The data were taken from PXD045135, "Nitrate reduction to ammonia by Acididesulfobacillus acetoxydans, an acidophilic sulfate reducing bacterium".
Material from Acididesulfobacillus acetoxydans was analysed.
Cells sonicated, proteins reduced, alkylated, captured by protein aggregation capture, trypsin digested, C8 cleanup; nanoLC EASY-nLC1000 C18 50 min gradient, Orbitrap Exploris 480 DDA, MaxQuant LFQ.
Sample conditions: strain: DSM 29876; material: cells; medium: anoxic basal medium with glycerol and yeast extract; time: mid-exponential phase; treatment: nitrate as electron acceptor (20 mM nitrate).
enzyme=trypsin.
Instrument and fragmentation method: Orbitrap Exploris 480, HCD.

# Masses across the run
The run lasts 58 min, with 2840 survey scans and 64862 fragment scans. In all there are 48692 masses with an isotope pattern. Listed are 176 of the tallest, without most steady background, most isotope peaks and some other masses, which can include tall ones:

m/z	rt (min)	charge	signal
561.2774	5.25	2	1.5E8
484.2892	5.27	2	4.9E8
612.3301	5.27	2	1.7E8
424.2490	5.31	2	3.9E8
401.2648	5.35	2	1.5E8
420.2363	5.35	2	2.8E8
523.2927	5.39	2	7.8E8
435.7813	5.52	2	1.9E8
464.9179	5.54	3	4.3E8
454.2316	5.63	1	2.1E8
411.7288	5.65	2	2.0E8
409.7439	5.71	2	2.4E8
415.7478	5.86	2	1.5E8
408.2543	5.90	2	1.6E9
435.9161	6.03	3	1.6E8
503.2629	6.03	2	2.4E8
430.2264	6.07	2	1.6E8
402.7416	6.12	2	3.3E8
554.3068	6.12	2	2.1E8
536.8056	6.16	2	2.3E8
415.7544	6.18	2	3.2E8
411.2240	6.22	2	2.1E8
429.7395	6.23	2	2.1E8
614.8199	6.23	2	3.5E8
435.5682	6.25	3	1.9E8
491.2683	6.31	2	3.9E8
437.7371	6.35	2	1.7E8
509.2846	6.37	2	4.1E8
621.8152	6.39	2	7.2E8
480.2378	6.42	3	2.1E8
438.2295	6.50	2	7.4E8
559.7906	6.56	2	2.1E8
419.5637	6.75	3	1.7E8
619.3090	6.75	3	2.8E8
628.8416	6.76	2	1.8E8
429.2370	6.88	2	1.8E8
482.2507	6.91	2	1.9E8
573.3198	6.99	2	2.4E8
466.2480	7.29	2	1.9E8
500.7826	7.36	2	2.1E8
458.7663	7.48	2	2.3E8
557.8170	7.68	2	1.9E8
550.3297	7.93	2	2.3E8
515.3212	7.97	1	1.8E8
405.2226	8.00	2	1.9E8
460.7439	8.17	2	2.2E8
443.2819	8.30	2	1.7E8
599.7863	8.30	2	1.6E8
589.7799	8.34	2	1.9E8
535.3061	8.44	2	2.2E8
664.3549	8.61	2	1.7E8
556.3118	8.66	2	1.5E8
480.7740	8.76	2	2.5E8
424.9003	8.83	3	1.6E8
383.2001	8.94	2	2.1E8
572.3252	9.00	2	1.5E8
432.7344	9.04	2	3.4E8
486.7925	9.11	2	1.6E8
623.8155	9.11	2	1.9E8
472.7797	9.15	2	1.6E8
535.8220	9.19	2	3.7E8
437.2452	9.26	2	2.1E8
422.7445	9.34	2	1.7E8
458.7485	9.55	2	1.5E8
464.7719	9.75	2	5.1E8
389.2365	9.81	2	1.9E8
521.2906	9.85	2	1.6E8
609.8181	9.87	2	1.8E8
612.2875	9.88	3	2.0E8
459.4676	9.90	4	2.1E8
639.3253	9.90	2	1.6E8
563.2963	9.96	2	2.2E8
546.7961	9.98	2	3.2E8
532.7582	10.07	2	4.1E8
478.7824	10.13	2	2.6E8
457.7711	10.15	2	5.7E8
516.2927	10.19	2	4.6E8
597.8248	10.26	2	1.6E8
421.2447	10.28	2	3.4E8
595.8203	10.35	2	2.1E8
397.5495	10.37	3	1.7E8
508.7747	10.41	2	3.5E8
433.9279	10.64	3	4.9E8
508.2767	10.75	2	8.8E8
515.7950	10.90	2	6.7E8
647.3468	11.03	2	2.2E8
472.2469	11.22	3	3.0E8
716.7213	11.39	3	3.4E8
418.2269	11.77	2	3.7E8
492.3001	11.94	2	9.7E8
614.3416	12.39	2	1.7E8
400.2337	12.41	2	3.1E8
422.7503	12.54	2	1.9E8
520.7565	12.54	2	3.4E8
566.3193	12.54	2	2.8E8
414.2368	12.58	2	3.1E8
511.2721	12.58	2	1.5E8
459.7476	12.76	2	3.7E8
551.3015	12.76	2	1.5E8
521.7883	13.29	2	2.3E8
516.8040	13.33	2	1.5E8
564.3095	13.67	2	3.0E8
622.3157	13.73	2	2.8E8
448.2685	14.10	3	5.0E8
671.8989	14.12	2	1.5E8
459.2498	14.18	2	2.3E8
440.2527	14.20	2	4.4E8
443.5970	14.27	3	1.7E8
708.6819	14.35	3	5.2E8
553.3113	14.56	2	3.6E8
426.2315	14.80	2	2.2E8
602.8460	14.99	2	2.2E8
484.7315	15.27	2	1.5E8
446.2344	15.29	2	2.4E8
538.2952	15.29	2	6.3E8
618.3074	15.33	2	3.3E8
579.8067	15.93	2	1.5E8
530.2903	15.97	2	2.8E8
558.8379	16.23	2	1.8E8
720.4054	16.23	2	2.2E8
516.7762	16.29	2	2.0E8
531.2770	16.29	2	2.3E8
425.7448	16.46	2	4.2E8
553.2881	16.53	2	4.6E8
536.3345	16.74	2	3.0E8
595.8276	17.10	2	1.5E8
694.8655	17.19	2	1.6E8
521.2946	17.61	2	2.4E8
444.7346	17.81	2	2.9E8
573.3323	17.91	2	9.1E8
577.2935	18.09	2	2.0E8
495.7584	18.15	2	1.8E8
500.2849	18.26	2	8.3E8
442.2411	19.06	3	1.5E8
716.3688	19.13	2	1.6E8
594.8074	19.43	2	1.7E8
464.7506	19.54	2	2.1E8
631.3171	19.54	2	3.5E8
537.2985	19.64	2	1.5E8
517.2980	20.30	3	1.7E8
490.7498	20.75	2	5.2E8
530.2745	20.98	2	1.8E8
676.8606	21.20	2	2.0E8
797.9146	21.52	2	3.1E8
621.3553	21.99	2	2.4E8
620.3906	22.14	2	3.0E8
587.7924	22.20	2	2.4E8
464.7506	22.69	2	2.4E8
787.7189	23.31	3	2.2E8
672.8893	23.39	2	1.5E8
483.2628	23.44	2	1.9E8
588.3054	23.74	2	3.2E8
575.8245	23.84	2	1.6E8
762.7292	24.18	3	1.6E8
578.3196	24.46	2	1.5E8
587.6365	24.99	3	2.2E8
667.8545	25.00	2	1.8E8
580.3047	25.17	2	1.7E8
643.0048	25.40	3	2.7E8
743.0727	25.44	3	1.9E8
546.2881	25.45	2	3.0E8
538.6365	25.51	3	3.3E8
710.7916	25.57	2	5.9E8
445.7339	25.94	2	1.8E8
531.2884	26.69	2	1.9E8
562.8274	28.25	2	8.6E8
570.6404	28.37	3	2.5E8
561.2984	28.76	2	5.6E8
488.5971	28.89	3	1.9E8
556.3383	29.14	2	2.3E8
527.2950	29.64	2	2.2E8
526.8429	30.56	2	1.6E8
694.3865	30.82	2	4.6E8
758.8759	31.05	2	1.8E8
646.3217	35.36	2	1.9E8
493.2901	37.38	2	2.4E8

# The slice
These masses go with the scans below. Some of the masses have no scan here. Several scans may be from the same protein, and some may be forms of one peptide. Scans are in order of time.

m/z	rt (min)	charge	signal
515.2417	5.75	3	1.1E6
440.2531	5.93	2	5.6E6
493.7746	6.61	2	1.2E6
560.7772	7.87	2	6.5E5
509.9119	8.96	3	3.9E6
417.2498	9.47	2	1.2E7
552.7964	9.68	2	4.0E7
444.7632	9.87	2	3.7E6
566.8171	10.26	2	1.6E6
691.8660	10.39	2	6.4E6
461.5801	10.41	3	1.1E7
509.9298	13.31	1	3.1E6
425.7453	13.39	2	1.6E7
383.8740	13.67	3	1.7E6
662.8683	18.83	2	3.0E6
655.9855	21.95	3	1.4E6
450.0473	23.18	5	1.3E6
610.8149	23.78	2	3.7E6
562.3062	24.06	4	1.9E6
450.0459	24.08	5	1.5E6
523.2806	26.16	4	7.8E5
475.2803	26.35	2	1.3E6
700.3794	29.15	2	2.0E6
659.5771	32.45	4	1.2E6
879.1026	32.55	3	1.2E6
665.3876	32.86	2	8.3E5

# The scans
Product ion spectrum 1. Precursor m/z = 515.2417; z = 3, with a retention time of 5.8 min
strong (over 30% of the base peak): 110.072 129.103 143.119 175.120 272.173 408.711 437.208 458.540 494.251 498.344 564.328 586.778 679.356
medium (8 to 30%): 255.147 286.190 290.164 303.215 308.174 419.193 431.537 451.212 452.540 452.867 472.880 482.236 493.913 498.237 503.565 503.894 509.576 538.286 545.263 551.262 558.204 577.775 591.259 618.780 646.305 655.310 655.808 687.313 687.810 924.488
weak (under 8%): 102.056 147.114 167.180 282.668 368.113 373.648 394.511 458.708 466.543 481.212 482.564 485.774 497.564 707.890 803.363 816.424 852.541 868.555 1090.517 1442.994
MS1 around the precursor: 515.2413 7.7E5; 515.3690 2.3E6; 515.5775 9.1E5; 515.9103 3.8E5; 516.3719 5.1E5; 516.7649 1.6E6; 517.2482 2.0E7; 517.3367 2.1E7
Interpretation: GLHM[Oxidation]ASDHDFNRK
P(correct): 99%
Identified fragments: 147.114 y1; 303.215 y2; 564.328 y4; 282.668 y4++; 679.356 y5; 816.424 y6; 408.711 y6++; 545.263 y9++; 618.780 y10++; 687.313 y11++; 458.540 y11+++; 308.174 b3; 129.103 y1-H2O; 286.190 y2-NH3; 586.778 y10-CH4SO++; 655.310 y11-CH4SO++; 290.164 b3-H2O; 143.119 a2; 493.913 parent-CH4SO+++; 509.576 parent-NH3+++; 110.072 Imm-H; 494.251 parent-CH4SO+++ isotope; 655.808 y11-CH4SO++ isotope; 687.810 y11++ isotope

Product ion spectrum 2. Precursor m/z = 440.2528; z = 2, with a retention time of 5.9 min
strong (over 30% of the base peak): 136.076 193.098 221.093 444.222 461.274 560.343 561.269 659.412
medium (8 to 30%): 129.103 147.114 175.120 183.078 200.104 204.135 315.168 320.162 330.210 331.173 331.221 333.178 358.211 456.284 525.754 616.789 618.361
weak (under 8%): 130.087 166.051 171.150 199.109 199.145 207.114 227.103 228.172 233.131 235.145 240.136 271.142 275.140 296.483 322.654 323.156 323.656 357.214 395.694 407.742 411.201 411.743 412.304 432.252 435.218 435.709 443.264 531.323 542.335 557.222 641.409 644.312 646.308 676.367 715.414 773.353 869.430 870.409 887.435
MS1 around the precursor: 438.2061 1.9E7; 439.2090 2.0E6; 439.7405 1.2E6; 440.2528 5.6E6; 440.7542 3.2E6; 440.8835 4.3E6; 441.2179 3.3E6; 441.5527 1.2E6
Interpretation: GYVVKEGK
P(correct): 99%
Identified fragments: 147.114 y1; 204.135 y2; 333.178 y3; 461.274 y4; 560.343 y5; 659.412 y6; 330.210 y6++; 411.743 y7++; 221.093 b2; 320.162 b3; 676.367 b6; 129.103 y1-H2O; 130.087 y1-NH3; 315.168 y3-H2O; 443.264 y4-H2O; 542.335 y5-H2O; 193.098 a2; 171.150 VV-CO internal; 199.145 VV internal; 228.172 VK internal; 357.214 VKE internal; 456.284 VVKE internal; 136.076 Imm-Y

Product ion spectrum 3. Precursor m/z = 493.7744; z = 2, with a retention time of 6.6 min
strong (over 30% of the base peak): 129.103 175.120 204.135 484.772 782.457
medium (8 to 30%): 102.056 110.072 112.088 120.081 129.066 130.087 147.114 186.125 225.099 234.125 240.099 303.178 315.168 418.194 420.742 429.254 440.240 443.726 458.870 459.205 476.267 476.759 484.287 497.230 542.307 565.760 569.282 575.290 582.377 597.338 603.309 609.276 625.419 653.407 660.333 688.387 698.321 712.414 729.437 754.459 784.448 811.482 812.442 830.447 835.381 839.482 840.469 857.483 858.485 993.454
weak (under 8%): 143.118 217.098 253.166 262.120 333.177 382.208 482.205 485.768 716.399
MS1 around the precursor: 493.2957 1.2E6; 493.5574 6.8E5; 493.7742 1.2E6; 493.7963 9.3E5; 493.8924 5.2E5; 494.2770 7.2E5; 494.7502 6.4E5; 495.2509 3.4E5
Interpretation: EQGIEVRR
P(correct): 90%
Identified fragments: 175.120 y1; 729.437 y6; 857.483 y7; 429.254 y7++; 542.307 y4-NH3; 712.414 y6-NH3; 839.482 y7-H2O; 840.469 y7-NH3; 420.742 y7-NH3++; 240.099 b2-H2O; 102.056 a1; 484.772 parent-H2O++; 112.088 Imm-R-NH3
Apparently also in the isolation window: IRALQAEGK (2+), giving 147.114 y1; 204.135 y2; 333.177 y3; 653.407 b6; 716.399 y7; 782.457 b7

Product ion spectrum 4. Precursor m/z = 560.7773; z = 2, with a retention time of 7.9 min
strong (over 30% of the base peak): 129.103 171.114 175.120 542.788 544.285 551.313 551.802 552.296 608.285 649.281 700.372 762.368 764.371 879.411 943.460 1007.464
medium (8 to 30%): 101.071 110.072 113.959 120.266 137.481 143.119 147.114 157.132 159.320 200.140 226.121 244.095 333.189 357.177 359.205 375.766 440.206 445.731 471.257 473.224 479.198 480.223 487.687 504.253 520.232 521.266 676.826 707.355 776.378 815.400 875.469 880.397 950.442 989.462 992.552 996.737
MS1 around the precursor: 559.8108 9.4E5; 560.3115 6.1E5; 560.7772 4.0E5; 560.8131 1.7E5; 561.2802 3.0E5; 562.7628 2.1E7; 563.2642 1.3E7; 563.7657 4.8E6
Interpretation: LGADGVQM[Oxidation]GTR
P(correct): 99%
Identified fragments: 175.120 y1; 333.189 y3; 480.223 y4; 608.285 y5; 707.355 y6; 764.371 y7; 879.411 y8; 440.206 y8++; 950.442 y9; 1007.464 y10; 171.114 b2; 357.177 b4; 544.285 y5-CH4SO; 815.400 y8-CH4SO; 943.460 y10-CH4SO; 989.462 y10-H2O; 143.119 a2; 244.095 GAD internal; 101.071 Imm-Q

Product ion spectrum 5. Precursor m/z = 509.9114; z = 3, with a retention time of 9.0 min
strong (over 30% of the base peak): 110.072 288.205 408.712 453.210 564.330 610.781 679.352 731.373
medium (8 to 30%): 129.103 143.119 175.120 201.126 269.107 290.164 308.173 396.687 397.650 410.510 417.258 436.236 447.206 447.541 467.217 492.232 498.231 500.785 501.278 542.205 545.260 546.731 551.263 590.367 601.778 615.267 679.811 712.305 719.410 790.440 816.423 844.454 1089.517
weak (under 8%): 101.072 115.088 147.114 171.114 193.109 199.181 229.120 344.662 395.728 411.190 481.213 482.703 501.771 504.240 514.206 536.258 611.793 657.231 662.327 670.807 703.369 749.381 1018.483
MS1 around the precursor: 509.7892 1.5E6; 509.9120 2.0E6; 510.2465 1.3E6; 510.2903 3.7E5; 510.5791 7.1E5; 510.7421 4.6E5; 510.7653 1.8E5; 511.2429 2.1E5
Compared with scan 1, this peptide measures about 15.99 Da lighter. The peaks in common include that scan's b3, y1, y4, y5, y6, y6++ and y9++. Moved by the same mass, divided by the ion's charge: that scan's y10++ to 610.781, y11+++ to 453.210.
Interpretation: GLHMASDHDFNRK
P(correct): 99%
Identified fragments: 147.114 y1; 417.258 y3; 564.330 y4; 679.352 y5; 816.423 y6; 408.712 y6++; 1018.483 y8; 1089.517 y9; 545.260 y9++; 610.781 y10++; 453.210 y11+++; 171.114 b2; 308.173 b3; 712.305 b7; 482.703 b9++; 129.103 y1-H2O; 662.327 y5-NH3; 536.258 y9-H2O++; 601.778 y10-H2O++; 670.807 y11-NH3++; 290.164 b3-H2O; 143.119 a2; 504.240 parent-NH3+++; 269.107 HM internal; 514.206 HDFN internal; 110.072 Imm-H

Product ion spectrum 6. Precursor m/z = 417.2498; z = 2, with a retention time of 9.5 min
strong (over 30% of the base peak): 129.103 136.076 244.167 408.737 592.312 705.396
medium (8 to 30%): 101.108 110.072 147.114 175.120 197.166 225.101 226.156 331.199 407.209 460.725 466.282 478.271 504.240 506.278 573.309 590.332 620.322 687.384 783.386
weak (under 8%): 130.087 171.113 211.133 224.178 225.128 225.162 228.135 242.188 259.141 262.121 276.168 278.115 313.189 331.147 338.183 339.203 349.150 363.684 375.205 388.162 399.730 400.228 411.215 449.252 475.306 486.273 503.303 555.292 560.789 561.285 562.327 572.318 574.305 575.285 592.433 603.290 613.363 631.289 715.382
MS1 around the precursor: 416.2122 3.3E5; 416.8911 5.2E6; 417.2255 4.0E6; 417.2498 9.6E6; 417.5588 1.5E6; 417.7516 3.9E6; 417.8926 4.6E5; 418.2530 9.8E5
Interpretation: KLNFSPK
P(correct): 99%
Identified fragments: 147.114 y1; 244.167 y2; 331.199 y3; 478.271 y4; 592.312 y5; 705.396 y6; 242.188 b2; 503.303 b4; 590.332 b5; 687.384 b6; 129.103 y1-H2O; 130.087 y1-NH3; 226.156 y2-H2O; 313.189 y3-H2O; 574.305 y5-H2O; 575.285 y5-NH3; 224.178 b2-H2O; 225.162 b2-NH3; 339.203 b3-NH3; 486.273 b4-NH3; 572.318 b5-H2O; 573.309 b5-NH3; 101.108 a1; 475.306 a4; 408.737 parent-NH3++; 228.135 LN internal; 262.121 NF internal; 349.150 NFS internal; 375.205 LNF internal
Apparently also in the isolation window: KLSHYNVMTR (3+), giving 175.120 y1; 276.168 y2; 407.209 y3; 466.282 b4; 506.278 y4; 620.322 y5; 783.386 y6

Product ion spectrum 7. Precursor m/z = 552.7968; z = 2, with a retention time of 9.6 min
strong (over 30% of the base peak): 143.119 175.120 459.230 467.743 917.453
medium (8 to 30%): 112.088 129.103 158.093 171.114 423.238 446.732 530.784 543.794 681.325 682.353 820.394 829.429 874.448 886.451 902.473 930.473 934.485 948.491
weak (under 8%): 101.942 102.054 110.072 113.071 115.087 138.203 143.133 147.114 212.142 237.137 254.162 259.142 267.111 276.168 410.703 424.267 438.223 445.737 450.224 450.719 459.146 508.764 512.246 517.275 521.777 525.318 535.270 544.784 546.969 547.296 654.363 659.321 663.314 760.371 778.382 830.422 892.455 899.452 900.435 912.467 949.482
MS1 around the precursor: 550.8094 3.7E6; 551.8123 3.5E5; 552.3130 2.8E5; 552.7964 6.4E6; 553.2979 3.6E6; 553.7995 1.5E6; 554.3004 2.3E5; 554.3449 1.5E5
Interpretation: AVPREEFTR
P(correct): 99%
Identified fragments: 175.120 y1; 276.168 y2; 423.238 y3; 681.325 y5; 934.485 y7; 467.743 y7++; 517.275 y8++; 171.114 b2; 424.267 b4; 682.353 b6; 829.429 b7; 930.473 b8; 158.093 y1-NH3; 259.142 y2-NH3; 663.314 y5-H2O; 820.394 y6-NH3; 410.703 y6-NH3++; 917.453 y7-NH3; 459.230 y7-NH3++; 508.764 y8-NH3++; 912.467 b8-H2O; 143.119 a2; 654.363 a6; 902.473 a8; 543.794 parent-H2O++; 254.162 PR internal; 512.246 PREE internal; 659.321 PREEF internal; 760.371 PREEFT internal; 112.088 Imm-R-NH3

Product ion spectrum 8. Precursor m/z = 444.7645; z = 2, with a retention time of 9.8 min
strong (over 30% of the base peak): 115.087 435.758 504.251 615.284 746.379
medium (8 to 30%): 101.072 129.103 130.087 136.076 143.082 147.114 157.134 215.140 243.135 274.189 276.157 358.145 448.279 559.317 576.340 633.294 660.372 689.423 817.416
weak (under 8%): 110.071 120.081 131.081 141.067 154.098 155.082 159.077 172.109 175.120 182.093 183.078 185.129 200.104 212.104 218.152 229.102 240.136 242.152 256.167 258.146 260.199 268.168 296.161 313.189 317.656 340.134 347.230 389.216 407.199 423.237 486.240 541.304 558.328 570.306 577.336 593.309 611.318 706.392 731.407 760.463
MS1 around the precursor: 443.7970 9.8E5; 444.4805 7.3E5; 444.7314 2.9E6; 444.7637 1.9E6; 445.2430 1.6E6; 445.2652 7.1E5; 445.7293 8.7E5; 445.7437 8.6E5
Interpretation: QAIQTSLK
P(correct): 99%
Identified fragments: 147.114 y1; 260.199 y2; 347.230 y3; 448.279 y4; 576.340 y5; 689.423 y6; 760.463 y7; 200.104 b2; 313.189 b3; 129.103 y1-H2O; 130.087 y1-NH3; 558.328 y5-H2O; 559.317 y5-NH3; 182.093 b2-H2O; 183.078 b2-NH3; 296.161 b3-NH3; 423.237 b4-H2O; 611.318 b6-H2O; 101.072 a1; 172.109 a2; 435.758 parent-H2O++
Apparently also in the isolation window: AAIEPMEK (2+), giving 143.082 b2; 256.167 b3; 276.157 y2; 407.199 y3; 504.251 y4; 633.294 y5; 746.379 y6; 817.416 y7

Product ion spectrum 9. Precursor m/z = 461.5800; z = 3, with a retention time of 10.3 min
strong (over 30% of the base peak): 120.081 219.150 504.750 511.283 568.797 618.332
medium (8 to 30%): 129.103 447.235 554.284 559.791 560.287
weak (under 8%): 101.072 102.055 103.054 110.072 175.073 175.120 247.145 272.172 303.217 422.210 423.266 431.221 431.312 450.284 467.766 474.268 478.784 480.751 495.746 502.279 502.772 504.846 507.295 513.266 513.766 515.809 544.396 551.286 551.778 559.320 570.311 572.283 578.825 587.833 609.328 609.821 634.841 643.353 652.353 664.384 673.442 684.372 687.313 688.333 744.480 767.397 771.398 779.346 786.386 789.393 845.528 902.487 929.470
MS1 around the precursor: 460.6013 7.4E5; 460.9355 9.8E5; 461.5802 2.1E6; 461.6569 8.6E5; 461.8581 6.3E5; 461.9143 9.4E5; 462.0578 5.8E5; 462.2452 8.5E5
Interpretation: FVDSGGRVDRFK
P(correct): 99%
Identified fragments: 450.284 y3; 664.384 y5; 467.766 y8++; 511.283 y9++; 568.797 y10++; 618.332 y11++; 247.145 b2; 129.103 y1-H2O; 502.279 y9-H2O++; 502.772 y9-NH3++; 559.791 y10-H2O++; 560.287 y10-NH3++; 609.328 y11-H2O++; 609.821 y11-NH3++; 219.150 a2; 120.081 Imm-F
Apparently also in the isolation window: VTKEETTIVEGSGQTAEIKKR (5+), giving 175.120 y1; 303.217 y2; 431.312 y3; 544.396 y4; 673.442 y5; 744.480 y6; 845.528 y7; 902.487 b8

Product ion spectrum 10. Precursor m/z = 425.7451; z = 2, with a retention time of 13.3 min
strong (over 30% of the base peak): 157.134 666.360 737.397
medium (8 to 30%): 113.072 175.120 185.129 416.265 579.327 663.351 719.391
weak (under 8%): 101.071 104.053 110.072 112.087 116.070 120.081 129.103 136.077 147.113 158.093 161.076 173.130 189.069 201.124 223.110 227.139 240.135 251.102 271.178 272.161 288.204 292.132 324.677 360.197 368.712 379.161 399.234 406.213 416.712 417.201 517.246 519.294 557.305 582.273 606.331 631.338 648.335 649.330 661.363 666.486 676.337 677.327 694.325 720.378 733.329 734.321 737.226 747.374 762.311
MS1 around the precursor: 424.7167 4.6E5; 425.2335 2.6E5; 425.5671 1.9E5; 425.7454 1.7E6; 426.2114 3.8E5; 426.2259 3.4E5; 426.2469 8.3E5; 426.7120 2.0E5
Interpretation: LASYQLR
P(correct): 99%
Identified fragments: 175.120 y1; 288.204 y2; 416.265 y3; 579.327 y4; 666.360 y5; 737.397 y6; 185.129 b2; 272.161 b3; 158.093 y1-NH3; 271.178 y2-NH3; 399.234 y3-NH3; 649.330 y5-NH3; 324.677 y5-H2O++; 719.391 y6-H2O; 360.197 y6-H2O++; 157.134 a2; 223.110 SY-CO internal; 251.102 SY internal; 292.132 YQ internal; 379.161 SYQ internal; 101.071 Imm-Q; 112.087 Imm-R-NH3; 136.077 Imm-Y

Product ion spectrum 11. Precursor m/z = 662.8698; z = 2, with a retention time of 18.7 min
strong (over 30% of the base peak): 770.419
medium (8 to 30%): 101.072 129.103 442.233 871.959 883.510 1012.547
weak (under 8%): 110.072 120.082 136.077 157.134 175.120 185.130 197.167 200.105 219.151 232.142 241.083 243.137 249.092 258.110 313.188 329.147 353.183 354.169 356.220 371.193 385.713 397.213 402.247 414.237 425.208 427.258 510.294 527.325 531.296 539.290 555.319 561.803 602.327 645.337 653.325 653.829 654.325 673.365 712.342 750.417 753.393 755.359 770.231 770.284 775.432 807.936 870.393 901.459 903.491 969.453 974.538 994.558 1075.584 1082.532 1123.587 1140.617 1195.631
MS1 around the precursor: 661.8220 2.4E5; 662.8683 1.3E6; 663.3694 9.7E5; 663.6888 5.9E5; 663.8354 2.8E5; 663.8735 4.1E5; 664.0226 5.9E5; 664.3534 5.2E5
Interpretation: LAQELPAAEAVGR
P(correct): 99%
Identified fragments: 175.120 y1; 232.142 y2; 402.247 y4; 531.296 y5; 602.327 y6; 673.365 y7; 770.419 y8; 385.713 y8++; 883.510 y9; 1012.547 y10; 1140.617 y11; 185.130 b2; 313.188 b3; 442.233 b4; 555.319 b5; 753.393 y8-NH3; 1123.587 y11-NH3; 561.803 y11-H2O++; 425.208 b4-NH3; 1075.584 b11-H2O; 157.134 a2; 414.237 a4; 527.325 a5; 200.105 AQ internal; 243.137 EL internal; 258.110 QE internal; 329.147 AQE internal; 353.183 QEL-H2O internal; 371.193 QEL internal; 101.072 Imm-Q

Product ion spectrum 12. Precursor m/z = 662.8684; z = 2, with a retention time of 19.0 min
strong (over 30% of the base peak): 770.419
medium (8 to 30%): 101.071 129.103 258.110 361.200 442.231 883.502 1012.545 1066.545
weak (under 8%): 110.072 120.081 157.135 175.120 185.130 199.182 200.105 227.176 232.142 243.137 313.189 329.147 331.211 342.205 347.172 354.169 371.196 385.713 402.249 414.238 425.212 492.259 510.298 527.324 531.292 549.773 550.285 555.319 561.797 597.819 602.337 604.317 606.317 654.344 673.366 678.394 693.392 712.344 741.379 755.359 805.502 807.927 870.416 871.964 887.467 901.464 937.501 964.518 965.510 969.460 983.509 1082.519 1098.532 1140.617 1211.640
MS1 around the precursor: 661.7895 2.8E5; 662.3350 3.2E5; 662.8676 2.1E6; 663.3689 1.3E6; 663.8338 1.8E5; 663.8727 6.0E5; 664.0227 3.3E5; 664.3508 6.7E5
Same precursor as scan 11 and at about the same time. The peaks in common include scan 11's y5, y6, y7, y8, y8++, y9, y10 and y11.
Interpretation: LAQELPAAEAVGR
P(correct): 99%
Identified fragments: 175.120 y1; 232.142 y2; 331.211 y3; 402.249 y4; 531.292 y5; 602.337 y6; 673.366 y7; 770.419 y8; 385.713 y8++; 883.502 y9; 1012.545 y10; 1140.617 y11; 1211.640 y12; 606.317 y12++; 185.130 b2; 313.189 b3; 442.231 b4; 555.319 b5; 561.797 y11-H2O++; 597.819 y12-NH3++; 425.212 b4-NH3; 157.135 a2; 414.238 a4; 527.324 a5; 200.105 AQ internal; 243.137 EL internal; 258.110 QE internal; 329.147 AQE internal; 371.196 QEL internal; 101.071 Imm-Q
Apparently also in the isolation window: ILDLEHKDWR (2+), giving 227.176 b2; 342.205 b3; 361.200 y2; 741.379 y5; 964.518 b8; 983.509 y7; 1098.532 y8

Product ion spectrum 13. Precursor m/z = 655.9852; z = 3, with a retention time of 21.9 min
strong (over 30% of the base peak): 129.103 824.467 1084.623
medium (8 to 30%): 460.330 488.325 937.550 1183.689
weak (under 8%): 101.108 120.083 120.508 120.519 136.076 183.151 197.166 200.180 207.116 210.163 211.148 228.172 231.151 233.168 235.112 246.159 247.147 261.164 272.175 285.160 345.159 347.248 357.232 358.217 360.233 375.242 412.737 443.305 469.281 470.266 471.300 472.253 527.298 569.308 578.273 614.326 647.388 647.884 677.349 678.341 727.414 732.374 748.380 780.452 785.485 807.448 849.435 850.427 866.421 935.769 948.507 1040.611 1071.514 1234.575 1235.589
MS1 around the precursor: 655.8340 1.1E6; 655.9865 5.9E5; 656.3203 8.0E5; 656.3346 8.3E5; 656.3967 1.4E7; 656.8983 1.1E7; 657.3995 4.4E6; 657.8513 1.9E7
Interpretation: AYILAEHGSEYYPPEAR
P(correct): 90%
Identified fragments: 246.159 y2; 472.253 y4; 569.308 y5; 285.160 y5++; 732.374 y6; 866.421 y15++; 235.112 b2; 1071.514 b10; 1234.575 b11; 207.116 a2; 136.076 Imm-Y
Apparently also in the isolation window: KVFLPLSGPTPR (2+), giving 228.172 b2; 272.175 y2; 375.242 b3; 488.325 b4; 527.298 y5; 614.326 y6; 727.414 y7; 824.467 y8; 937.550 y9; 1084.623 y10; 1183.689 y11

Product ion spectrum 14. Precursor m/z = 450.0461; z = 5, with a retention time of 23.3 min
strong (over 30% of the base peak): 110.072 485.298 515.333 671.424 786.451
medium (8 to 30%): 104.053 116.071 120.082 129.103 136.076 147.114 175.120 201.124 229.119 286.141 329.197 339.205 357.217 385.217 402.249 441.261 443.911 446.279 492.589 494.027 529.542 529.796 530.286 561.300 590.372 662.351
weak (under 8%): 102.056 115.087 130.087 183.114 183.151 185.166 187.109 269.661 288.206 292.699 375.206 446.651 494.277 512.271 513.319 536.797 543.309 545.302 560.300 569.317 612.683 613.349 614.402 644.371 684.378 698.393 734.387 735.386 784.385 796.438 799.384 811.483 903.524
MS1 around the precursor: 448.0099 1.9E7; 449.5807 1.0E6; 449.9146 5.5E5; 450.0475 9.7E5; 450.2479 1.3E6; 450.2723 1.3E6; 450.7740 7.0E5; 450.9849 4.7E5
Interpretation: MAAHLENYHPLPVTLEVRR
P(correct): 60%
Other possibilities: other, probability 40%
Identified fragments: 175.120 y1; 485.298 y8++; 590.372 y10++; 612.683 y15+++; 102.056 Imm-E; 104.053 Imm-M; 110.072 Imm-H; 136.076 Imm-Y
Apparently also in the isolation window: LDGVLNLR (2+), giving 229.119 b2; 286.141 b3; 402.249 y3; 515.333 y4; 614.402 y5; 671.424 y6; 786.451 y7

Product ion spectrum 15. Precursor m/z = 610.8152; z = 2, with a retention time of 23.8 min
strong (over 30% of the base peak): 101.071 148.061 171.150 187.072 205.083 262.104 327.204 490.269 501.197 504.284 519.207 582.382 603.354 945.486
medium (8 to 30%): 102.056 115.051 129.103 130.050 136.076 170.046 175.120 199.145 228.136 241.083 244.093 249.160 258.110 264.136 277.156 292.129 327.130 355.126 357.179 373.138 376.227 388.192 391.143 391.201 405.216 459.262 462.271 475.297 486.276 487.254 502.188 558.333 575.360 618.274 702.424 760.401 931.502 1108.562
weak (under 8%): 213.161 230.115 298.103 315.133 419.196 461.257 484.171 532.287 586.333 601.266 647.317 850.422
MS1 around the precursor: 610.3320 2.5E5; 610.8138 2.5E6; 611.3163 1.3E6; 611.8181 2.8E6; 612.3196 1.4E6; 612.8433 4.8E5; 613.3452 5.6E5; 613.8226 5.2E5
Interpretation: VVQYLVQEGGE
P(correct): 99%
Identified fragments: 148.061 y1; 205.083 y2; 262.104 y3; 519.207 y5; 618.274 y6; 199.145 b2; 327.204 b3; 490.269 b4; 603.354 b5; 702.424 b6; 130.050 y1-H2O; 187.072 y2-H2O; 244.093 y3-H2O; 373.138 y4-H2O; 501.197 y5-H2O; 171.150 a2; 462.271 a4; 575.360 a5; 115.051 GG internal; 213.161 LV internal; 228.136 VQ internal; 230.115 QE-CO internal; 258.110 QE internal; 264.136 QY-CO internal; 292.129 QY internal; 315.133 QEG internal; 357.179 VQE internal; 376.227 YLV internal; 391.201 VQY internal; 405.216 QYL internal; 504.284 VQYL internal; 101.071 Imm-Q; 102.056 Imm-E; 136.076 Imm-Y
Apparently also in the isolation window: IYGQLDAWQK (2+), giving 277.156 b2; 461.257 y3; 532.287 y4; 647.317 y5; 760.401 y6; 945.486 y8

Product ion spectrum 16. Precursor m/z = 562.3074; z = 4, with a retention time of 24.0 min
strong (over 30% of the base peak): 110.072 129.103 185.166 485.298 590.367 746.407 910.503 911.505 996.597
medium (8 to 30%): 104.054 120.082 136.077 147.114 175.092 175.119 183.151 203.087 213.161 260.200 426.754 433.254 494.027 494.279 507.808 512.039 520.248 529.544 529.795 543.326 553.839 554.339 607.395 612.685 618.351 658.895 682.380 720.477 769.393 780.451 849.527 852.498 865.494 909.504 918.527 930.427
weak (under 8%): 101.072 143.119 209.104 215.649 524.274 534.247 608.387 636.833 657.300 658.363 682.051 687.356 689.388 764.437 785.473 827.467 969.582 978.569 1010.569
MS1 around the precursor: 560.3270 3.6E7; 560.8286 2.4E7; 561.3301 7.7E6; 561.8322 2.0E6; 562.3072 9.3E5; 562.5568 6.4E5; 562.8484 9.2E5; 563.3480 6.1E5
Interpretation: MAAHLENYHPLPVTLEVRR
P(correct): 99%
Identified fragments: 175.119 y1; 215.649 y3++; 969.582 y8; 485.298 y8++; 590.367 y10++; 658.895 y11++; 918.527 y15++; 612.685 y15+++; 658.363 y16+++; 494.027 y16++++; 682.051 y17+++; 529.544 y18++++; 203.087 b2; 524.274 b5; 930.427 b8; 534.247 b9++; 909.504 y15-H2O++; 175.092 a2; 520.248 LENY internal; 104.054 Imm-M; 110.072 Imm-H; 136.077 Imm-Y; 494.279 y16++++ isotope; 529.795 y18++++ isotope; 682.380 y17+++ isotope

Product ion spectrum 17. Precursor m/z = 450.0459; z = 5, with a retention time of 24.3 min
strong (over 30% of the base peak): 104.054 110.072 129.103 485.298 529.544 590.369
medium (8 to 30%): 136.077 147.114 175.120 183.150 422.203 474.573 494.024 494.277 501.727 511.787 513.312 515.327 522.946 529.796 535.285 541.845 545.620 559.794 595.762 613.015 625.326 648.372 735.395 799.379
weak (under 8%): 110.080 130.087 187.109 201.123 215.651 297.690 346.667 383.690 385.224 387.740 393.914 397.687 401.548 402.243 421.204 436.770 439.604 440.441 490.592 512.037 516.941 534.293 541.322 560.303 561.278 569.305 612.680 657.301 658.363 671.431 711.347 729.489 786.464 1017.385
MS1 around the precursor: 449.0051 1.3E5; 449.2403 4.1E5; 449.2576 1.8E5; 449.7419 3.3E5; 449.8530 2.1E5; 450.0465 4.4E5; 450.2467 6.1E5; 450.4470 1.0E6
Same neutral mass as scan 16, in a different charge state and at about the same time. Recurring here: scan 16's y1, y3++, y8++, y10++, y15+++ and y16+++.
Interpretation: MAAHLENYHPLPVTLEVRR
P(correct): 99%
Identified fragments: 175.120 y1; 215.651 y3++; 436.770 y7++; 485.298 y8++; 541.845 y9++; 590.369 y10++; 393.914 y10+++; 439.604 y11+++; 612.680 y15+++; 658.363 y16+++; 541.322 y4-H2O; 201.123 VT internal; 385.224 EVR internal; 104.054 Imm-M; 110.072 Imm-H; 136.077 Imm-Y; 613.015 y15+++ isotope

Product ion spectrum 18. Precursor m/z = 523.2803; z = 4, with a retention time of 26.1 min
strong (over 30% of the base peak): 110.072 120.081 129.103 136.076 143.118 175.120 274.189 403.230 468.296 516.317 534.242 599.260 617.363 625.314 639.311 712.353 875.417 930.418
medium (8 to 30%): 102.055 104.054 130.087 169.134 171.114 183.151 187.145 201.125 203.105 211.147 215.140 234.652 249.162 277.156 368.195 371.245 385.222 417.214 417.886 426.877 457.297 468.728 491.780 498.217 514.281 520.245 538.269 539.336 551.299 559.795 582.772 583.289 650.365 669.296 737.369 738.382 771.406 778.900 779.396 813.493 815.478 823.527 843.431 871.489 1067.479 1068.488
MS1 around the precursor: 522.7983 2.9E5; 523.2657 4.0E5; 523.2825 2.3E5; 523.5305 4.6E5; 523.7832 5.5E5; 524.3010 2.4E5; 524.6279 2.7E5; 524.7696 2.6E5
Against scan 16, this peptide measures about 156.11 Da lighter. Shared peaks include scan 16's b8, b9++ and y1.
Interpretation: MAAHLENYHPLPVTLEVR
P(correct): 99%
Identified fragments: 175.120 y1; 274.189 y2; 403.230 y3; 516.317 y4; 617.363 y5; 813.493 y7; 930.418 b8; 1067.479 b9; 534.242 b9++; 582.772 b10++; 639.311 b11++; 737.369 b13++; 385.222 y3-H2O; 778.900 b14-H2O++; 520.245 LENY internal; 102.055 Imm-E; 104.054 Imm-M; 110.072 Imm-H; 136.076 Imm-Y; 779.396 b14-H2O++ isotope; 1068.488 b9 isotope
Apparently also in the isolation window: KYFDDFNVAPPVR (3+), giving 371.245 y3; 468.296 y4; 539.336 y5; 669.296 b5

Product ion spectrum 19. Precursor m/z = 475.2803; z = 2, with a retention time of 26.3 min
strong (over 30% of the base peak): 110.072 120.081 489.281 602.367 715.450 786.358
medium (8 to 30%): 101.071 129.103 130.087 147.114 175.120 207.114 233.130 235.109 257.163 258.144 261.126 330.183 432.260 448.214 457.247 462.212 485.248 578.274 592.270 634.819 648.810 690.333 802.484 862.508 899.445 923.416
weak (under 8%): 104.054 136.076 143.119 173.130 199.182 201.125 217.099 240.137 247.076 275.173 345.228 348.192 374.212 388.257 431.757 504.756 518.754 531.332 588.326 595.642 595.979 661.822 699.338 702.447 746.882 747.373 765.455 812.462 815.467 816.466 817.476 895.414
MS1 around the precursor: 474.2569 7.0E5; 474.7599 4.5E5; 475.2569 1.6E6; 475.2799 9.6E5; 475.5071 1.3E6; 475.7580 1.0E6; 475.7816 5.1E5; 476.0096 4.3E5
Interpretation: FSILGSAVR
P(correct): 99%
Identified fragments: 175.120 y1; 345.228 y3; 432.260 y4; 489.281 y5; 602.367 y6; 715.450 y7; 802.484 y8; 235.109 b2; 348.192 b3; 257.163 y2-NH3; 217.099 b2-H2O; 330.183 b3-H2O; 207.114 a2; 173.130 SI-CO internal; 201.125 SI internal; 120.081 Imm-F
Apparently also in the isolation window: LGVRGDWDHPYLTLQK (4+), giving 147.114 y1; 275.173 y2; 388.257 y3; 765.455 y6; 862.508 y7; 899.445 b8

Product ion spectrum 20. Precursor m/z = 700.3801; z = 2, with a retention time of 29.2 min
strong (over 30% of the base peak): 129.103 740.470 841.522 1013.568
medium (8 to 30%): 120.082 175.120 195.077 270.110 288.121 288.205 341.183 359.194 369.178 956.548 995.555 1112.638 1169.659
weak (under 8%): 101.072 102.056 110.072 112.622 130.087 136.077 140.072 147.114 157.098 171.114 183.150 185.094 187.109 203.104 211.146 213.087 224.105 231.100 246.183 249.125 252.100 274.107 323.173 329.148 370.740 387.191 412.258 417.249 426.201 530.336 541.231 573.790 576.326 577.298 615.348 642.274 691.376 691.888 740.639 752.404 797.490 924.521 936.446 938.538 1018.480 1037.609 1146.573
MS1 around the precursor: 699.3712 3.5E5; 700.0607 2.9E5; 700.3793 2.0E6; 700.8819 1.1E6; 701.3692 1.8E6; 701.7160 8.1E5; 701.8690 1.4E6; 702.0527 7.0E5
Interpretation: ETGVGDTPLLELR
P(correct): 99%
Identified fragments: 175.120 y1; 288.205 y2; 417.249 y3; 530.336 y4; 740.470 y6; 370.740 y6++; 841.522 y7; 956.548 y8; 1013.568 y9; 1112.638 y10; 1169.659 y11; 231.100 b2; 288.121 b3; 387.191 b4; 412.258 y7-H2O++; 938.538 y8-H2O; 995.555 y9-H2O; 576.326 y11-H2O++; 213.087 b2-H2O; 270.110 b3-H2O; 369.178 b4-H2O; 426.201 b5-H2O; 541.231 b6-H2O; 642.274 b7-H2O; 102.056 a1; 203.104 a2; 359.194 a4; 691.376 parent-H2O++; 129.103 GV-CO internal; 157.098 GV internal; 183.150 PL-CO internal; 211.146 PL internal; 274.107 GDT internal; 329.148 GVGD internal

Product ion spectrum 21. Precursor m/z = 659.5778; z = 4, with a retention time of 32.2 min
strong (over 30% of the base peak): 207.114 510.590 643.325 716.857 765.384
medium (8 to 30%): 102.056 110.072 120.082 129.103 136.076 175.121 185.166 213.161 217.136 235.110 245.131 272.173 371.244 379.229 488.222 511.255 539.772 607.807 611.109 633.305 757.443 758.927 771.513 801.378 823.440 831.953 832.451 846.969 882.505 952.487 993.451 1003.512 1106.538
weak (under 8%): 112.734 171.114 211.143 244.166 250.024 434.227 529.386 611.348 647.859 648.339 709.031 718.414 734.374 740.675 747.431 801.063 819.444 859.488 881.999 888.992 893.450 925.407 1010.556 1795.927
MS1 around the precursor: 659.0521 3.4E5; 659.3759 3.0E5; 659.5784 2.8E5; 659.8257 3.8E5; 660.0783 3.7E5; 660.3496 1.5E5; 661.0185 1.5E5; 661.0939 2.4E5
Interpretation: SFTTGHTGFGLPFASWPDRSDVPR
P(correct): 90%
Identified fragments: 175.121 y1; 272.173 y2; 371.244 y3; 607.807 y10++; 643.325 y11++; 716.857 y12++; 765.384 y13++; 510.590 y13+++; 952.487 y17++; 801.063 y22+++; 235.110 b2; 993.451 b10; 1106.538 b11; 488.222 b10-H2O++; 207.114 a2; 171.114 GL internal; 217.136 PF-CO internal; 245.131 PF internal; 110.072 Imm-H; 120.082 Imm-F

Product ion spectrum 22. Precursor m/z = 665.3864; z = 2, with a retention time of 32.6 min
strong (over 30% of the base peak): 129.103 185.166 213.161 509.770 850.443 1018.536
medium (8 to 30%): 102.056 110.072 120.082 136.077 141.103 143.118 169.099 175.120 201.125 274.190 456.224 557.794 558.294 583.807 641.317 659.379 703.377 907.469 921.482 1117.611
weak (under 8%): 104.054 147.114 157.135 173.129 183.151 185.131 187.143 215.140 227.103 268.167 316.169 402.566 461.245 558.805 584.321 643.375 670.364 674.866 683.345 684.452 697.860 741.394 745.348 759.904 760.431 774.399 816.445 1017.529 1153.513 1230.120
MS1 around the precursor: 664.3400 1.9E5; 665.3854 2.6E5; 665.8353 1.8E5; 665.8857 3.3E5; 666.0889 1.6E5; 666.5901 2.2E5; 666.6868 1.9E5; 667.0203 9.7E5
Interpretation: VLVPAFSLNDVR
P(correct): 99%
Identified fragments: 175.120 y1; 274.190 y2; 703.377 y6; 850.443 y7; 921.482 y8; 461.245 y8++; 1018.536 y9; 509.770 y9++; 1117.611 y10; 213.161 b2; 185.166 a2; 141.103 PA-CO internal; 169.099 PA internal; 173.129 SL-CO internal; 201.125 SL internal; 268.167 VPA internal; 316.169 PAF internal; 120.082 Imm-F

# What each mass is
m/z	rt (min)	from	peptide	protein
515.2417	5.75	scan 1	GLHM[Oxidation]ASDHDFNRK	Threonine synthase (A0A8S0XAP4)
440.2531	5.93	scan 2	GYVVKEGK	topA
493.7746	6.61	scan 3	EQGIEVRR	Threonine synthase (A0A8S0XAP4)
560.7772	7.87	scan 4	LGADGVQM[Oxidation]GTR	Probable nitronate monooxygenase (A0A8S0Y437)
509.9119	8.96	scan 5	GLHMASDHDFNRK	Threonine synthase (A0A8S0XAP4)
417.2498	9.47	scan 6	KLNFSPK	topA
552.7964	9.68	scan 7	AVPREEFTR	Uncharacterized protein (A0A8S0XD71)
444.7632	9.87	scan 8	QAIQTSLK	topA
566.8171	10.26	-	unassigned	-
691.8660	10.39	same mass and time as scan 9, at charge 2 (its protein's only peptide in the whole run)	FVDSGGRVDRFK	rpmE (rests on one peptide)
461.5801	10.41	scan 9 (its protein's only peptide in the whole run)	FVDSGGRVDRFK	rpmE (rests on one peptide)
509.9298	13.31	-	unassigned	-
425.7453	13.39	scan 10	LASYQLR	CO dehydrogenase flavoprotein C-terminal domain (A0A8S0WFD6)
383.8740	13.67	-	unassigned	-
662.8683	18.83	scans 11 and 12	LAQELPAAEAVGR	Threonine synthase (A0A8S0XAP4)
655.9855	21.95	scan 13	AYILAEHGSEYYPPEAR	topA
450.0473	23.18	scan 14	MAAHLENYHPLPVTLEVRR (uncertain)	Uncharacterized protein (A0A8S0XD71), if the peptide is right
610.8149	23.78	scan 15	VVQYLVQEGGE	CO dehydrogenase flavoprotein C-terminal domain (A0A8S0WFD6)
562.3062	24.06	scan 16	MAAHLENYHPLPVTLEVRR	Uncharacterized protein (A0A8S0XD71)
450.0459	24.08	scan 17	MAAHLENYHPLPVTLEVRR	Uncharacterized protein (A0A8S0XD71)
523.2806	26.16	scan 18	MAAHLENYHPLPVTLEVR	Uncharacterized protein (A0A8S0XD71)
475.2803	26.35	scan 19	FSILGSAVR	DsrC-like domain protein (A0A8S0WAB5)
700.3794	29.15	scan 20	ETGVGDTPLLELR	Threonine synthase (A0A8S0XAP4)
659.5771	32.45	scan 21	SFTTGHTGFGLPFASWPDRSDVPR	Threonine synthase (A0A8S0XAP4)
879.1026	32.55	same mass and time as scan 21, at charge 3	SFTTGHTGFGLPFASWPDRSDVPR	Threonine synthase (A0A8S0XAP4)
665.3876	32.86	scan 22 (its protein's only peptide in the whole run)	VLVPAFSLNDVR	Patatin/Phospholipase A2-related protein (A0A8S0XAY1) (rests on one peptide)

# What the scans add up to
- Scans 1, 3, 5, 11, 12, 20 and 21: 5 peptides of Threonine synthase (DEACI_0848, A0A8S0XAP4). These scans cover residues 58-70, 268-304, 386-393 and 460-472 of its 472 residues.
- Scans 2, 6, 8 and 13: 4 peptides of DNA topoisomerase 1 (topA, A0A8S0X0G0). These scans cover residues 116-123, 266-272, 316-332 and 494-501 of its 700 residues.
- Scans 7, 16, 17 and 18: 3 peptides of Uncharacterized protein (DEACI_4019, A0A8S0XD71). These scans cover residues 55-63 and 76-94 of its 112 residues. Scan 14 may belong here too.
- Scans 10 and 15: 2 peptides of CO dehydrogenase flavoprotein C-terminal domain (DEACI_1595, A0A8S0WFD6). These scans cover residues 101-107 and 275-285 of its 285 residues.